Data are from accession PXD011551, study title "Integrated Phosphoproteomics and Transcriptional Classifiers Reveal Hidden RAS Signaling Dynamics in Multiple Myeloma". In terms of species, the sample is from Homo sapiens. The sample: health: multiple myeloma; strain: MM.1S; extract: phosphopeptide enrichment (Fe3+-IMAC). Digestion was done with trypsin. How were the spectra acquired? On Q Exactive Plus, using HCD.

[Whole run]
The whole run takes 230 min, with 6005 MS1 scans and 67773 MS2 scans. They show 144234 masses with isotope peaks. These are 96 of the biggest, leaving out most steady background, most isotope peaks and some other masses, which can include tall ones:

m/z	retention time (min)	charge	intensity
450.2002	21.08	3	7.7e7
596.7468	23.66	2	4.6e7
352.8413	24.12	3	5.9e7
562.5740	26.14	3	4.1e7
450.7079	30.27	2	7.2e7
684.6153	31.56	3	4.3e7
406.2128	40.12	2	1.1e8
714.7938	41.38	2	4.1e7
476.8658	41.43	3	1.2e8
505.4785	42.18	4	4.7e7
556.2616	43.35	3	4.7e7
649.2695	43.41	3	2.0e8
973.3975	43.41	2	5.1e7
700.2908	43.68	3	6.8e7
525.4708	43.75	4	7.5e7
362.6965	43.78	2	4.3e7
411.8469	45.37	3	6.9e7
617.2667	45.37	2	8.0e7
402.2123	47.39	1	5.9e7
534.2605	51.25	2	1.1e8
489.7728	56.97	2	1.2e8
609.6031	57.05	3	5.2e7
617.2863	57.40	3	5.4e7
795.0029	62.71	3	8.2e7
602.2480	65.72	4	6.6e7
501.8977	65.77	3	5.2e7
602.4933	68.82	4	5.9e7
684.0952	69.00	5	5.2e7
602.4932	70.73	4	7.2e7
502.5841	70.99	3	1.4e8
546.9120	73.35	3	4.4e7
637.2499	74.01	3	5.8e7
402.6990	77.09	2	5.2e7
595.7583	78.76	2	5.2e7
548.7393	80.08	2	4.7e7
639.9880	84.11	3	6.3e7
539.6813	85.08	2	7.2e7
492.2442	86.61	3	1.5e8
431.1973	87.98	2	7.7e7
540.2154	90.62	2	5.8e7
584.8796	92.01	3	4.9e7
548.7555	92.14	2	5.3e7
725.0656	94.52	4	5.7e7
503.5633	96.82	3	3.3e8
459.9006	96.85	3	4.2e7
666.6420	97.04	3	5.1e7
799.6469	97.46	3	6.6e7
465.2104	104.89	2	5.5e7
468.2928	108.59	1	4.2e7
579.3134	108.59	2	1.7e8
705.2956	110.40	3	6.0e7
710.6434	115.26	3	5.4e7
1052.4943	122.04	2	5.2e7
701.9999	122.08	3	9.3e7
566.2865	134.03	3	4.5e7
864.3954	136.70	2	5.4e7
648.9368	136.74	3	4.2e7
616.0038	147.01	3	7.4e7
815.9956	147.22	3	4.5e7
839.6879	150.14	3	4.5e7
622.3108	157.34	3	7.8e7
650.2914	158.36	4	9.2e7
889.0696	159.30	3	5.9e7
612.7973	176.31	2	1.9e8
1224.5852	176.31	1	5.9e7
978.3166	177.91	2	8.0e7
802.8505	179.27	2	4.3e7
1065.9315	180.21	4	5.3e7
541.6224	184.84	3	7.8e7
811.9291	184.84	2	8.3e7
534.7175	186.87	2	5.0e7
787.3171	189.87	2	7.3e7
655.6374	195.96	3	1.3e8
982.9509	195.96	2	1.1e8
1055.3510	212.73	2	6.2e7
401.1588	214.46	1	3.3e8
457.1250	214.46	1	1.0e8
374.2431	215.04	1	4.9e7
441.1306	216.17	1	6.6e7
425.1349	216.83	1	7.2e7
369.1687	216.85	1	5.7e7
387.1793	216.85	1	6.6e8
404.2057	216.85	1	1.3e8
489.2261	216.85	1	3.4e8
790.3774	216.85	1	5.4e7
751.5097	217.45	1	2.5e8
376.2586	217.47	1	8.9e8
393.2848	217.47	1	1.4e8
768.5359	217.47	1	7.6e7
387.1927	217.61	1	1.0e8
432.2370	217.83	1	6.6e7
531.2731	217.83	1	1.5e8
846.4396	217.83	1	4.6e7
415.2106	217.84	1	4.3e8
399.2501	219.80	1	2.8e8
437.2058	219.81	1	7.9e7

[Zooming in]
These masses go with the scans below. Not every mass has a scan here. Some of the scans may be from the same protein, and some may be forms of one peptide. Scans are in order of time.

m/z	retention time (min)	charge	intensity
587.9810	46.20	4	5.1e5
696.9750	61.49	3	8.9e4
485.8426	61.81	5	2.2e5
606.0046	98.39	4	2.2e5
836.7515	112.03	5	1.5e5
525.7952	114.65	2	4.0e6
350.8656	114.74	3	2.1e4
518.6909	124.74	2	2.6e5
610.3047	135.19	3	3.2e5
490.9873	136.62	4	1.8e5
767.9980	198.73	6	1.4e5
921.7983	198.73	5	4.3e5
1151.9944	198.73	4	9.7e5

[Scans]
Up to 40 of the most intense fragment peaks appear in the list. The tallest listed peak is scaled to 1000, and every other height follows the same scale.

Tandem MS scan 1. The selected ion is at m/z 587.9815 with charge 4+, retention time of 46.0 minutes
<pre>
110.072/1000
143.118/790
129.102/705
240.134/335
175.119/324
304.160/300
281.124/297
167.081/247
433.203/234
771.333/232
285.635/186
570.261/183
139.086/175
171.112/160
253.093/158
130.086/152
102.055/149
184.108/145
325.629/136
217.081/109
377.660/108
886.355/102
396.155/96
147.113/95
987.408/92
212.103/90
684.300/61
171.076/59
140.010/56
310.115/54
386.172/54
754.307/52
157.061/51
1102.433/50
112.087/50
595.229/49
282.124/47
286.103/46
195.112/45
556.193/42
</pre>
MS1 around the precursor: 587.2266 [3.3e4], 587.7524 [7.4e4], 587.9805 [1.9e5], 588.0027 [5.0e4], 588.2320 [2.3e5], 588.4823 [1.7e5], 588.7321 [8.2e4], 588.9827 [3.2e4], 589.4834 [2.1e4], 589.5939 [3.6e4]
Top candidate: GLS[Phospho]PNNSGHDSTDTDSNHEER (prob. 0.75); else GLSPNNS[Phospho]GHDSTDTDSNHEER (prob. 0.10); else GLSPNNSGHDS[Phospho]TDTDSNHEER (prob. 0.05)
The fragments leave the site open.
Source protein: Zinc finger protein Aiolos (IKZF3, Q9UKT9)
Fragment matches (top candidate):
<pre>
110.072/1000 immonium H
143.118/790 a2
129.102/705 ?
240.134/335 b3-H3PO4
175.119/324 y1
304.160/300 y2
281.124/297 ?
167.081/247 ?
433.203/234 y3
771.333/232 y6
285.635/186 y4^2+
570.261/183 y4
139.086/175 ?
171.112/160 b2
253.093/158 HD internal
130.086/152 ?
102.055/149 immonium E
184.108/145 PN-CO internal
325.629/136 ?
217.081/109 TD internal
377.660/108 y6-NH3^2+
886.355/102 y7
396.155/96 ?
147.113/95 ?
987.408/92 y8
212.103/90 PN internal
684.300/61 y5
171.076/59 ?
140.010/56 ?
310.115/54 a3
386.172/54 y6^2+
754.307/52 y6-NH3
157.061/51 ?
1102.433/50 y9
112.087/50 immonium R-NH3
595.229/49 ?
282.124/47 ?
286.103/46 ?
195.112/45 ?
556.193/42 ?
</pre>

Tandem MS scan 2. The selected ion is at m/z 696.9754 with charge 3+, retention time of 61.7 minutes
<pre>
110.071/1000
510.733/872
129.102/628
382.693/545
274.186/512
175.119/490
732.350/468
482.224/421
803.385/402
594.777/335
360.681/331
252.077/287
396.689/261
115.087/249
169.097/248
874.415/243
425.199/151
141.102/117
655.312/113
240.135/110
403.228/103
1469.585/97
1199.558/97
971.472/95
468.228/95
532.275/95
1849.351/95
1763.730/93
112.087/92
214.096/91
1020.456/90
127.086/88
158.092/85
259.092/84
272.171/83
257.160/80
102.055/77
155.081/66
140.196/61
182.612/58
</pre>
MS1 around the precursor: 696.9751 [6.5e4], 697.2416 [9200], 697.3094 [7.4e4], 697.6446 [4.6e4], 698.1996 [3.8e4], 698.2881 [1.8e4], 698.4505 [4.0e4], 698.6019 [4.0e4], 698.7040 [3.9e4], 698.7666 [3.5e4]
Top candidate: TGSRPS[Phospho]SHGGGGPAAAEEEVR (prob. 0.30); else TGS[Phospho]RPSSHGGGGPAAAEEEVR (prob. 0.30); else TGSRPSS[Phospho]HGGGGPAAAEEEVR (prob. 0.25); else T[Phospho]GSRPSSHGGGGPAAAEEEVR (prob. 0.10)
The fragments leave the site open.
Source protein: Diacylglycerol O-acyltransferase 1 (DGAT1, O75907)
Fragment matches (top candidate):
<pre>
110.071/1000 immonium H
510.733/872 b12-H3PO4^2+
129.102/628 ?
382.693/545 ?
274.186/512 y2
175.119/490 y1
732.350/468 y6
482.224/421 b11-H3PO4^2+
803.385/402 y7
594.777/335 b14-H3PO4^2+
360.681/331 ?
252.077/287 ?
396.689/261 b8-H3PO4^2+
115.087/249 ?
169.097/248 PA internal
874.415/243 y8
425.199/151 b9-H3PO4^2+
141.102/117 PA-CO internal
655.312/113 b7-H3PO4
240.135/110 PAA internal
403.228/103 y3
1469.585/97 ?
1199.558/97 y13
971.472/95 y9
468.228/95 ?
532.275/95 y4
1849.351/95 ?
1763.730/93 ?
112.087/92 immonium R-NH3
214.096/91 ?
1020.456/90 b12-H3PO4
127.086/88 GP-CO internal
158.092/85 y1-NH3
259.092/84 EE internal
272.171/83 ?
257.160/80 y2-NH3
102.055/77 immonium E
155.081/66 GP internal
140.196/61 ?
182.612/58 ?
</pre>

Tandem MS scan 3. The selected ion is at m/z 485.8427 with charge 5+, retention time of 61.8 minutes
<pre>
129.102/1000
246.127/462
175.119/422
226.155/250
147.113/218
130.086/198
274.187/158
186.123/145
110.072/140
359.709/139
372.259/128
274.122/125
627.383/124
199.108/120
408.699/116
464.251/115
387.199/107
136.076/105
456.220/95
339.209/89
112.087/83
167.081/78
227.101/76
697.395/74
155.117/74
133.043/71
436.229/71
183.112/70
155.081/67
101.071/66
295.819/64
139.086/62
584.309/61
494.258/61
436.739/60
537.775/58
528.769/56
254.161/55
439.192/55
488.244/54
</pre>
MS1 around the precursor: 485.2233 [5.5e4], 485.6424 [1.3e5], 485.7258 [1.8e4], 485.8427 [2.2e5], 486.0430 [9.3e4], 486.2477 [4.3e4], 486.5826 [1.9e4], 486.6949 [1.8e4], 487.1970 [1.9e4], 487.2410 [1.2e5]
Top candidate: unassigned

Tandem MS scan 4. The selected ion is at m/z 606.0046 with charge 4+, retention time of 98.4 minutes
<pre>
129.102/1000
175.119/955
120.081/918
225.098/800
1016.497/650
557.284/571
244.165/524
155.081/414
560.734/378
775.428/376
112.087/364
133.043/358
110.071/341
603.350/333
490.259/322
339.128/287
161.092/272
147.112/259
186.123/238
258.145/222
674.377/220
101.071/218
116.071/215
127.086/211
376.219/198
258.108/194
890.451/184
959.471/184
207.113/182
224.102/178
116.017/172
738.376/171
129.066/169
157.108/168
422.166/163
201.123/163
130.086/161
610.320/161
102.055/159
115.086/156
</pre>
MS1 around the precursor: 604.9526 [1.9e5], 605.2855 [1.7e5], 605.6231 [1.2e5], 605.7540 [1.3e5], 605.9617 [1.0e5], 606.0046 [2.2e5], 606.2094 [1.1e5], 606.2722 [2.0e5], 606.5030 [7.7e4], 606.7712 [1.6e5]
Top candidate: SHT[Phospho]GERPFQC[Carbamidomethyl]NQC[Carbamidomethyl]GASFTQK isolated at M+1 (prob. 0.75); else S[Phospho]HTGERPFQC[Carbamidomethyl]NQC[Carbamidomethyl]GASFTQK isolated at M+1 (prob. 0.15)
The fragments leave the site open.
Source protein: Zinc finger protein Aiolos (IKZF3, Q9UKT9) (or a close relative)
Fragment matches (top candidate):
<pre>
129.102/1000 y1-H2O
175.119/955 ?
120.081/918 immonium F
225.098/800 b2
1016.497/650 ?
557.284/571 ?
244.165/524 ?
155.081/414 ?
560.734/378 b9^2+
775.428/376 ?
112.087/364 immonium R-NH3
133.043/358 immonium C(cam)
110.071/341 immonium H
603.350/333 ?
490.259/322 ?
339.128/287 ?
161.092/272 ?
147.112/259 y1
186.123/238 ?
258.145/222 y2-NH3
674.377/220 ?
101.071/218 immonium Q
116.071/215 ?
127.086/211 ?
376.219/198 y3
258.108/194 ?
890.451/184 ?
959.471/184 ?
207.113/182 ?
224.102/178 ?
116.017/172 ?
738.376/171 y7
129.066/169 ?
157.108/168 ?
422.166/163 ?
201.123/163 ?
130.086/161 y1-NH3
610.320/161 y5
102.055/159 immonium E
115.086/156 ?
</pre>

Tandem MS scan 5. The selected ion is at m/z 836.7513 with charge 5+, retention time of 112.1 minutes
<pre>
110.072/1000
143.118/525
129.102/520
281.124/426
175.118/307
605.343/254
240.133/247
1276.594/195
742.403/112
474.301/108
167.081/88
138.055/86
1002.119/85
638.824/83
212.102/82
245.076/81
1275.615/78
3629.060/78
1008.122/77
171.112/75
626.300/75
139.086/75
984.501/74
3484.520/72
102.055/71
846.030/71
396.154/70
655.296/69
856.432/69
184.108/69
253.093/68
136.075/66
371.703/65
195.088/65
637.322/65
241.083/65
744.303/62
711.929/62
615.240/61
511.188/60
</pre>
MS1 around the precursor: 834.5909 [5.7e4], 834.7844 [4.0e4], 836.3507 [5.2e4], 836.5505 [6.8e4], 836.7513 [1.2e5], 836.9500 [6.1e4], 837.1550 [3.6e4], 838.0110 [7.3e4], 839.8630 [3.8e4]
Top candidate: GLS[Phospho]PNNS[Phospho]GHDSTDTDSNHEERQNHIYQQNHMVLSR isolated at M+2 (prob. 0.20); else GLS[Phospho]PNNSGHDS[Phospho]TDTDSNHEERQNHIYQQNHMVLSR isolated at M+2 (prob. 0.20); else GLS[Phospho]PNNSGHDSTDTDS[Phospho]NHEERQNHIYQQNHMVLSR isolated at M+2 (prob. 0.15); else GLS[Phospho]PNNSGHDST[Phospho]DTDSNHEERQNHIYQQNHMVLSR isolated at M+2 (prob. 0.10); else something else (prob. 0.35)
The fragments leave the site open.
Source protein: Zinc finger protein Aiolos (IKZF3, Q9UKT9), if the peptide is right
Fragment matches (top candidate):
<pre>
110.072/1000 immonium H
143.118/525 a2
129.102/520 ?
281.124/426 ?
175.118/307 y1
605.343/254 y5
240.133/247 b3-H3PO4
1276.594/195 ?
742.403/112 y6
474.301/108 y4
167.081/88 ?
138.055/86 ?
1002.119/85 ?
638.824/83 ?
212.102/82 PN internal
245.076/81 ?
1275.615/78 y10
3629.060/78 ?
1008.122/77 ?
171.112/75 b2
626.300/75 ?
139.086/75 ?
984.501/74 y8
3484.520/72 ?
102.055/71 immonium E
846.030/71 ?
396.154/70 ?
655.296/69 ?
856.432/69 y7
184.108/69 PN-CO internal
253.093/68 HD internal
136.075/66 immonium Y
371.703/65 y6^2+
195.088/65 GH internal
637.322/65 ?
241.083/65 ?
744.303/62 ?
711.929/62 ?
615.240/61 b12-H3PO4^2+
511.188/60 ?
</pre>

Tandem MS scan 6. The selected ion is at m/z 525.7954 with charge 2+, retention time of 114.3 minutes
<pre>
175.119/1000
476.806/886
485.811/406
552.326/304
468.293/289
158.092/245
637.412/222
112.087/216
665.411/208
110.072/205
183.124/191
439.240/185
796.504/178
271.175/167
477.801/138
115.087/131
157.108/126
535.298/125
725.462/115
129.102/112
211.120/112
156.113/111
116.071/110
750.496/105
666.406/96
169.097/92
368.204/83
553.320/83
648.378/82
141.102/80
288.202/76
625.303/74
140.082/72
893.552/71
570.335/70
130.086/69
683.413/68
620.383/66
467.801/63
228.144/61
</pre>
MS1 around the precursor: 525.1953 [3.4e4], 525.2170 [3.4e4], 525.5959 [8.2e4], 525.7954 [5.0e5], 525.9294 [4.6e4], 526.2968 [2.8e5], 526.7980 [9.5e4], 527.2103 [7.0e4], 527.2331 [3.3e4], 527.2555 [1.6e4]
Top candidate: RAAS[Phospho]ALLLR (prob. 0.99)
Source protein: Iron-sulfur cluster assembly enzyme ISCU (ISCU, Q9H1K1)
Fragment matches:
<pre>
175.119/1000 y1
476.806/886 precursor-H3PO4^2+
485.811/406 ?
552.326/304 b6-H3PO4
468.293/289 ?
158.092/245 y1-NH3
637.412/222 ?
112.087/216 immonium R-NH3
665.411/208 b7-H3PO4
110.072/205 ?
183.124/191 ?
439.240/185 b5-H3PO4
796.504/178 y8-H3PO4
271.175/167 y2-NH3
477.801/138 ?
115.087/131 ?
157.108/126 y1-H2O
535.298/125 ?
725.462/115 y7-H3PO4
129.102/112 ?
211.120/112 b2-NH3
156.113/111 ?
116.071/110 ?
750.496/105 ?
666.406/96 ?
169.097/92 ?
368.204/83 b4-H3PO4
553.320/83 ?
648.378/82 ?
141.102/80 ?
288.202/76 y2
625.303/74 ?
140.082/72 ?
893.552/71 ?
570.335/70 ?
130.086/69 ?
683.413/68 ?
620.383/66 ?
467.801/63 ?
228.144/61 b2
</pre>

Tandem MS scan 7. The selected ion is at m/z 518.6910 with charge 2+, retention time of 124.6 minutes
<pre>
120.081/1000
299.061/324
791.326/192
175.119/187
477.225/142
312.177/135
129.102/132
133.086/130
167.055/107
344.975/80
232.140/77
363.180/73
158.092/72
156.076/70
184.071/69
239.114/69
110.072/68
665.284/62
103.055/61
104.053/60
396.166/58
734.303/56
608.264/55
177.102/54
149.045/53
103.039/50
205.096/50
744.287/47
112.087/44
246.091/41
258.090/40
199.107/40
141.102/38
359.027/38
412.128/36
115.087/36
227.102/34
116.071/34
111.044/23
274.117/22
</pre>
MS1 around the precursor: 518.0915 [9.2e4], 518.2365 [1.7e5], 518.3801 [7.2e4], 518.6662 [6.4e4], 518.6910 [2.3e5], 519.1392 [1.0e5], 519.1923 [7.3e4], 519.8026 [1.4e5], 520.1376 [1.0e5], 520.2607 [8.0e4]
Top candidate: FGS[Phospho]GMNMGR (prob. 0.99)
Source protein: Heterogeneous nuclear ribonucleoprotein M (HNRNPM, P52272)
Fragment matches:
<pre>
120.081/1000 immonium F
299.061/324 ?
791.326/192 y8-H3PO4
175.119/187 y1
477.225/142 y4
312.177/135 ?
129.102/132 ?
133.086/130 ?
167.055/107 ?
344.975/80 ?
232.140/77 y2
363.180/73 y3
158.092/72 y1-NH3
156.076/70 ?
184.071/69 ?
239.114/69 y4^2+
110.072/68 ?
665.284/62 y6
103.055/61 ?
104.053/60 immonium M
396.166/58 y8-H3PO4^2+
734.303/56 y7-H3PO4
608.264/55 y5
177.102/54 a2
149.045/53 ?
103.039/50 ?
205.096/50 b2
744.287/47 ?
112.087/44 immonium R-NH3
246.091/41 MN internal
258.090/40 ?
199.107/40 ?
141.102/38 ?
359.027/38 ?
412.128/36 ?
115.087/36 ?
227.102/34 ?
116.071/34 ?
111.044/23 ?
274.117/22 b3-H3PO4
</pre>

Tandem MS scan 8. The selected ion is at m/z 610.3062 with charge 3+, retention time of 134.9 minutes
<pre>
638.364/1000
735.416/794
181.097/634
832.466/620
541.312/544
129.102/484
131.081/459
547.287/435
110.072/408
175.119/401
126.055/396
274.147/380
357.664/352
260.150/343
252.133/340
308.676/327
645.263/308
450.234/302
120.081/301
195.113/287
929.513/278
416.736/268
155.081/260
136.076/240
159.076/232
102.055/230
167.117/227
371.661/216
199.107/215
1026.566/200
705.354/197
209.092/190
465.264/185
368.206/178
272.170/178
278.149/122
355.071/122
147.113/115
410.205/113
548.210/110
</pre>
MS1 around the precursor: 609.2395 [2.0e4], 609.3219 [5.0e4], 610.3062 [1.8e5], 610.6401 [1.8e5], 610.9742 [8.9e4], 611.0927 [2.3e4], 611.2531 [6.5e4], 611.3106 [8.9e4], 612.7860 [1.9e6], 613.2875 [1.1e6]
Top candidate: SAPTAPT[Phospho]PPPPPPPATPR (prob. 0.70); else SAPT[Phospho]APTPPPPPPPATPR (prob. 0.20); else S[Phospho]APTAPTPPPPPPPATPR (prob. 0.05)
The fragments leave the site open.
Source protein: Zinc finger MYM-type protein 3 (ZMYM3, Q14202)
Fragment matches (top candidate):
<pre>
638.364/1000 y6
735.416/794 y7
181.097/634 PT-H2O internal
832.466/620 y8
541.312/544 y5
129.102/484 ?
131.081/459 a2
547.287/435 ?
110.072/408 ?
175.119/401 y1
126.055/396 ?
274.147/380 ?
357.664/352 ?
260.150/343 ?
252.133/340 ?
308.676/327 ?
645.263/308 PTAPT[Phospho]P internal
450.234/302 ?
120.081/301 ?
195.113/287 PP internal
929.513/278 y9
416.736/268 y8^2+
155.081/260 ?
136.076/240 ?
159.076/232 b2
102.055/230 ?
167.117/227 PP-CO internal
371.661/216 ?
199.107/215 PT internal
1026.566/200 y10
705.354/197 b8-H3PO4
209.092/190 ?
465.264/185 y9^2+
368.206/178 y7^2+
272.170/178 y2
278.149/122 ?
355.071/122 ?
147.113/115 ?
410.205/113 b5-H2O
548.210/110 PTAPT[Phospho] internal
</pre>

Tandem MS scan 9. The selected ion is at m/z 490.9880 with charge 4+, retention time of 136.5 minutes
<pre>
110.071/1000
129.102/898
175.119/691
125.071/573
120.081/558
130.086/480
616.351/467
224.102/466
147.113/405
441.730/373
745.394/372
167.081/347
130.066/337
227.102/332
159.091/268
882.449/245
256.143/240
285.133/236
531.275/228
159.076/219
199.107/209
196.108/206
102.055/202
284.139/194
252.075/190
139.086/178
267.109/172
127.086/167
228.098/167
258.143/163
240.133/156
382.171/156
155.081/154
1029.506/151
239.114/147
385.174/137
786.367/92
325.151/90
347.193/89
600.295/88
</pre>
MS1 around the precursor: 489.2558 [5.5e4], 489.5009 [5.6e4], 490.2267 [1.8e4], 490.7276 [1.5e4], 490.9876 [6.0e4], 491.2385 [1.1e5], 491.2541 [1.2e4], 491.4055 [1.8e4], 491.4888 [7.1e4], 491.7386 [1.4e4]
Top candidate: TGS[Phospho]PGPELLFHEGQQKR (prob. 0.98)
Source protein: Zinc finger MYM-type protein 3 (ZMYM3, Q14202)
Fragment matches:
<pre>
110.071/1000 immonium H
129.102/898 ?
175.119/691 y1
125.071/573 ?
120.081/558 immonium F
130.086/480 ?
616.351/467 y5
224.102/466 ?
147.113/405 ?
441.730/373 y7^2+
745.394/372 y6
167.081/347 ?
130.066/337 ?
227.102/332 ?
159.091/268 ?
882.449/245 y7
256.143/240 ?
285.133/236 ?
531.275/228 ?
159.076/219 b2
199.107/209 ?
196.108/206 ?
102.055/202 immonium E
284.139/194 ?
252.075/190 ?
139.086/178 ?
267.109/172 ?
127.086/167 ?
228.098/167 b3-H3PO4
258.143/163 ?
240.133/156 ?
382.171/156 b5-H3PO4
155.081/154 ?
1029.506/151 ?
239.114/147 ?
385.174/137 ?
786.367/92 ?
325.151/90 b4-H3PO4
347.193/89 ?
600.295/88 ?
</pre>

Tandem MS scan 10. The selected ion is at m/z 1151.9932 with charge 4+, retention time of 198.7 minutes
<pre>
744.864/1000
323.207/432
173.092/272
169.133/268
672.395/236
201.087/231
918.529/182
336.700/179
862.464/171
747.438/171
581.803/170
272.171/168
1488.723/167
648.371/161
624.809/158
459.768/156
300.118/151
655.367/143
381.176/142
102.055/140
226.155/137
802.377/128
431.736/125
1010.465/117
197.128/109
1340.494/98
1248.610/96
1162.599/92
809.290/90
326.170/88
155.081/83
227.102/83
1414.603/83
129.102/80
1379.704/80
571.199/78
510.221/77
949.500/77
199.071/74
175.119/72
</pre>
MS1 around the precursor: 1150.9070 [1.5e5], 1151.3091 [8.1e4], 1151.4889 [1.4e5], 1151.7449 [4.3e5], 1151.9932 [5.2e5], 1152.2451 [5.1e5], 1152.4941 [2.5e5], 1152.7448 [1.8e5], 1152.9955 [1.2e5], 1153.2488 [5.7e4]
Top candidate: AEPPKPEVVDS[Phospho]TESIPVSDEDS[Phospho]DAMVDDPNDEDFVPFRPR isolated at M+2 (prob. 0.10); else AEPPKPEVVDS[Phospho]TESIPVS[Phospho]DEDSDAMVDDPNDEDFVPFRPR isolated at M+2 (prob. 0.10); else AEPPKPEVVDS[Phospho]TES[Phospho]IPVSDEDSDAMVDDPNDEDFVPFRPR isolated at M+2 (prob. 0.05); else AEPPKPEVVDSTES[Phospho]IPVSDEDS[Phospho]DAMVDDPNDEDFVPFRPR isolated at M+2 (prob. 0.05); else something else (prob. 0.70)
The fragments leave the site open.
Source protein: Zinc finger MYM-type protein 3 (ZMYM3, Q14202), if the peptide is right
Fragment matches (top candidate):
<pre>
744.864/1000 y12^2+
323.207/432 PPK internal
173.092/272 a2
169.133/268 PV-CO internal
672.395/236 y5
201.087/231 b2
918.529/182 y7
336.700/179 y5^2+
862.464/171 ?
747.438/171 ?
581.803/170 y9^2+
272.171/168 y2
1488.723/167 y12
648.371/161 PPKPEV internal
624.809/158 ?
459.768/156 y7^2+
300.118/151 ?
655.367/143 y5-NH3
381.176/142 ?
102.055/140 immonium E
226.155/137 PK internal
802.377/128 y13^2+
431.736/125 ?
1010.465/117 y17^2+
197.128/109 PV internal
1340.494/98 ?
1248.610/96 ?
1162.599/92 y9
809.290/90 ?
326.170/88 PEV internal
155.081/83 ?
227.102/83 EP internal
1414.603/83 ?
129.102/80 ?
1379.704/80 ?
571.199/78 PNDED internal
510.221/77 ?
949.500/77 ?
199.071/74 ?
175.119/72 y1
</pre>

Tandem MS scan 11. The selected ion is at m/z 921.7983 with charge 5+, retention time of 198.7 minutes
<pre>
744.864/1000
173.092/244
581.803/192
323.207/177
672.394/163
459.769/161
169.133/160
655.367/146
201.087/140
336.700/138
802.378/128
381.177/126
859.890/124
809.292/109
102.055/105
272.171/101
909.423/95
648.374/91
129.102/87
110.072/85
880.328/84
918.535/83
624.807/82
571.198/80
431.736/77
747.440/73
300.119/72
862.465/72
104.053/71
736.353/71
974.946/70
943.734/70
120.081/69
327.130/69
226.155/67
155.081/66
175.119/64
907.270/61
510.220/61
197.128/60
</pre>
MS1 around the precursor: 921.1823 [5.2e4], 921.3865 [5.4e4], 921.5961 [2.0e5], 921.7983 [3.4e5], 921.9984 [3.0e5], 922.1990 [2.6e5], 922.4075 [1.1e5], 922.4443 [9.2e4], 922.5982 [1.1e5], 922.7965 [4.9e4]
Top candidate: AEPPKPEVVDS[Phospho]TESIPVSDEDS[Phospho]DAMVDDPNDEDFVPFRPR isolated at M+2 (prob. 0.15); else AEPPKPEVVDSTES[Phospho]IPVSDEDS[Phospho]DAMVDDPNDEDFVPFRPR isolated at M+2 (prob. 0.15); else AEPPKPEVVDS[Phospho]TESIPVS[Phospho]DEDSDAMVDDPNDEDFVPFRPR isolated at M+2 (prob. 0.10); else AEPPKPEVVDSTES[Phospho]IPVS[Phospho]DEDSDAMVDDPNDEDFVPFRPR isolated at M+2 (prob. 0.10); else something else (prob. 0.50)
The fragments leave the site open.
Source protein: Zinc finger MYM-type protein 3 (ZMYM3, Q14202), if the peptide is right
Fragment matches (top candidate):
<pre>
744.864/1000 y12^2+
173.092/244 a2
581.803/192 y9^2+
323.207/177 PPK internal
672.394/163 y5
459.769/161 y7^2+
169.133/160 PV-CO internal
655.367/146 y5-NH3
201.087/140 b2
336.700/138 y5^2+
802.378/128 y13^2+
381.177/126 ?
859.890/124 y14^2+
809.292/109 ?
102.055/105 immonium E
272.171/101 y2
909.423/95 y15^2+
648.374/91 PPKPEV internal
129.102/87 ?
110.072/85 ?
880.328/84 ?
918.535/83 y7
624.807/82 ?
571.198/80 PNDED internal
431.736/77 ?
747.440/73 ?
300.119/72 ?
862.465/72 ?
104.053/71 immonium M
736.353/71 y12-NH3^2+
974.946/70 y16^2+
943.734/70 ?
120.081/69 immonium F
327.130/69 DPN internal
226.155/67 PK internal
155.081/66 ?
175.119/64 y1
907.270/61 ?
510.220/61 ?
197.128/60 PV internal
</pre>

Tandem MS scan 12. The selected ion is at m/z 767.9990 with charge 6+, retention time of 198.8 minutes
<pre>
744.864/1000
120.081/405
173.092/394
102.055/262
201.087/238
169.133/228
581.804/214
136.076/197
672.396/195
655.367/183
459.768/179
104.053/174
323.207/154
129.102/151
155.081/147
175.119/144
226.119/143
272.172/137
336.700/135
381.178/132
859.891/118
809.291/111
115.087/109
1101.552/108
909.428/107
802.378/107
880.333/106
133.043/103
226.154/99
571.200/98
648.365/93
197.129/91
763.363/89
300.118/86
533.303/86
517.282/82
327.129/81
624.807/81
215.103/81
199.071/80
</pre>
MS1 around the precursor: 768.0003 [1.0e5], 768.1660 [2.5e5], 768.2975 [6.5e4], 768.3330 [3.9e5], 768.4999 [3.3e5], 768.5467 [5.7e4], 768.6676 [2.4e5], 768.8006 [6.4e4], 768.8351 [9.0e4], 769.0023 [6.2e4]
Top candidate: AEPPKPEVVDS[Phospho]TESIPVSDEDS[Phospho]DAMVDDPNDEDFVPFRPR (prob. 0.15); else AEPPKPEVVDSTES[Phospho]IPVSDEDS[Phospho]DAMVDDPNDEDFVPFRPR (prob. 0.15); else AEPPKPEVVDS[Phospho]TESIPVS[Phospho]DEDSDAMVDDPNDEDFVPFRPR (prob. 0.10); else AEPPKPEVVDS[Phospho]TES[Phospho]IPVSDEDSDAMVDDPNDEDFVPFRPR (prob. 0.10); else something else (prob. 0.50)
The fragments leave the site open.
Source protein: Zinc finger MYM-type protein 3 (ZMYM3, Q14202), if the peptide is right
Fragment matches (top candidate):
<pre>
744.864/1000 y12^2+
120.081/405 immonium F
173.092/394 a2
102.055/262 immonium E
201.087/238 b2
169.133/228 PV-CO internal
581.804/214 y9^2+
136.076/197 ?
672.396/195 y5
655.367/183 y5-NH3
459.768/179 y7^2+
104.053/174 immonium M
323.207/154 PPK internal
129.102/151 ?
155.081/147 ?
175.119/144 y1
226.119/143 ?
272.172/137 y2
336.700/135 y5^2+
381.178/132 ?
859.891/118 y14^2+
809.291/111 ?
115.087/109 ?
1101.552/108 ?
909.428/107 y15^2+
802.378/107 y13^2+
880.333/106 ?
133.043/103 ?
226.154/99 PK internal
571.200/98 PNDED internal
648.365/93 ?
197.129/91 PV internal
763.363/89 ?
300.118/86 ?
533.303/86 ?
517.282/82 y8^2+
327.129/81 DPN internal
624.807/81 ?
215.103/81 VD internal
199.071/80 ?
</pre>

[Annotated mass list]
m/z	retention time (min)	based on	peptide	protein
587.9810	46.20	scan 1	GLS[Phospho]PNNSGHDSTDTDSNHEER (site uncertain)	IKZF3
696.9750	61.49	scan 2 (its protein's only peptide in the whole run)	TGSRPS[Phospho]SHGGGGPAAAEEEVR (site uncertain)	DGAT1 (rests on one peptide)
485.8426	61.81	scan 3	unassigned	-
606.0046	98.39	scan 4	SHT[Phospho]GERPFQC[Carbamidomethyl]NQC[Carbamidomethyl]GASFTQK isolated at M+1 (site uncertain)	IKZF3 (or a close relative)
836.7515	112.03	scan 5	GLS[Phospho]PNNS[Phospho]GHDSTDTDSNHEERQNHIYQQNHMVLSR isolated at M+2 (only a guess)	IKZF3, if the peptide is right
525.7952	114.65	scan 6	RAAS[Phospho]ALLLR	ISCU
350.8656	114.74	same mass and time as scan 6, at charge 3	RAAS[Phospho]ALLLR	ISCU
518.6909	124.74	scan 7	FGS[Phospho]GMNMGR	HNRNPM
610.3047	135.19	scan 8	SAPTAPT[Phospho]PPPPPPPATPR (site uncertain)	ZMYM3
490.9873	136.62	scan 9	TGS[Phospho]PGPELLFHEGQQKR	ZMYM3
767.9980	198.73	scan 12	AEPPKPEVVDS[Phospho]TESIPVSDEDS[Phospho]DAMVDDPNDEDFVPFRPR (only a guess)	ZMYM3, if the peptide is right
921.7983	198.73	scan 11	AEPPKPEVVDS[Phospho]TESIPVSDEDS[Phospho]DAMVDDPNDEDFVPFRPR isolated at M+2 (only a guess)	ZMYM3, if the peptide is right
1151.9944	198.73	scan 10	AEPPKPEVVDS[Phospho]TESIPVSDEDS[Phospho]DAMVDDPNDEDFVPFRPR isolated at M+2 (only a guess)	ZMYM3, if the peptide is right

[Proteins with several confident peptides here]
- Scans 1 and 4: 2 peptides of Zinc finger protein Aiolos (IKZF3, Q9UKT9). These scans cover residues 139-158 and 376-396 of its 509 residues. 1 of the peptides could also come from a close relative. Scan 5 may belong here too.
- Scans 8 and 9: 2 peptides of Zinc finger MYM-type protein 3 (ZMYM3, Q14202). These scans cover residues 462-478 and 811-828 of its 1370 residues. Scans 10, 11 and 12 may belong here too.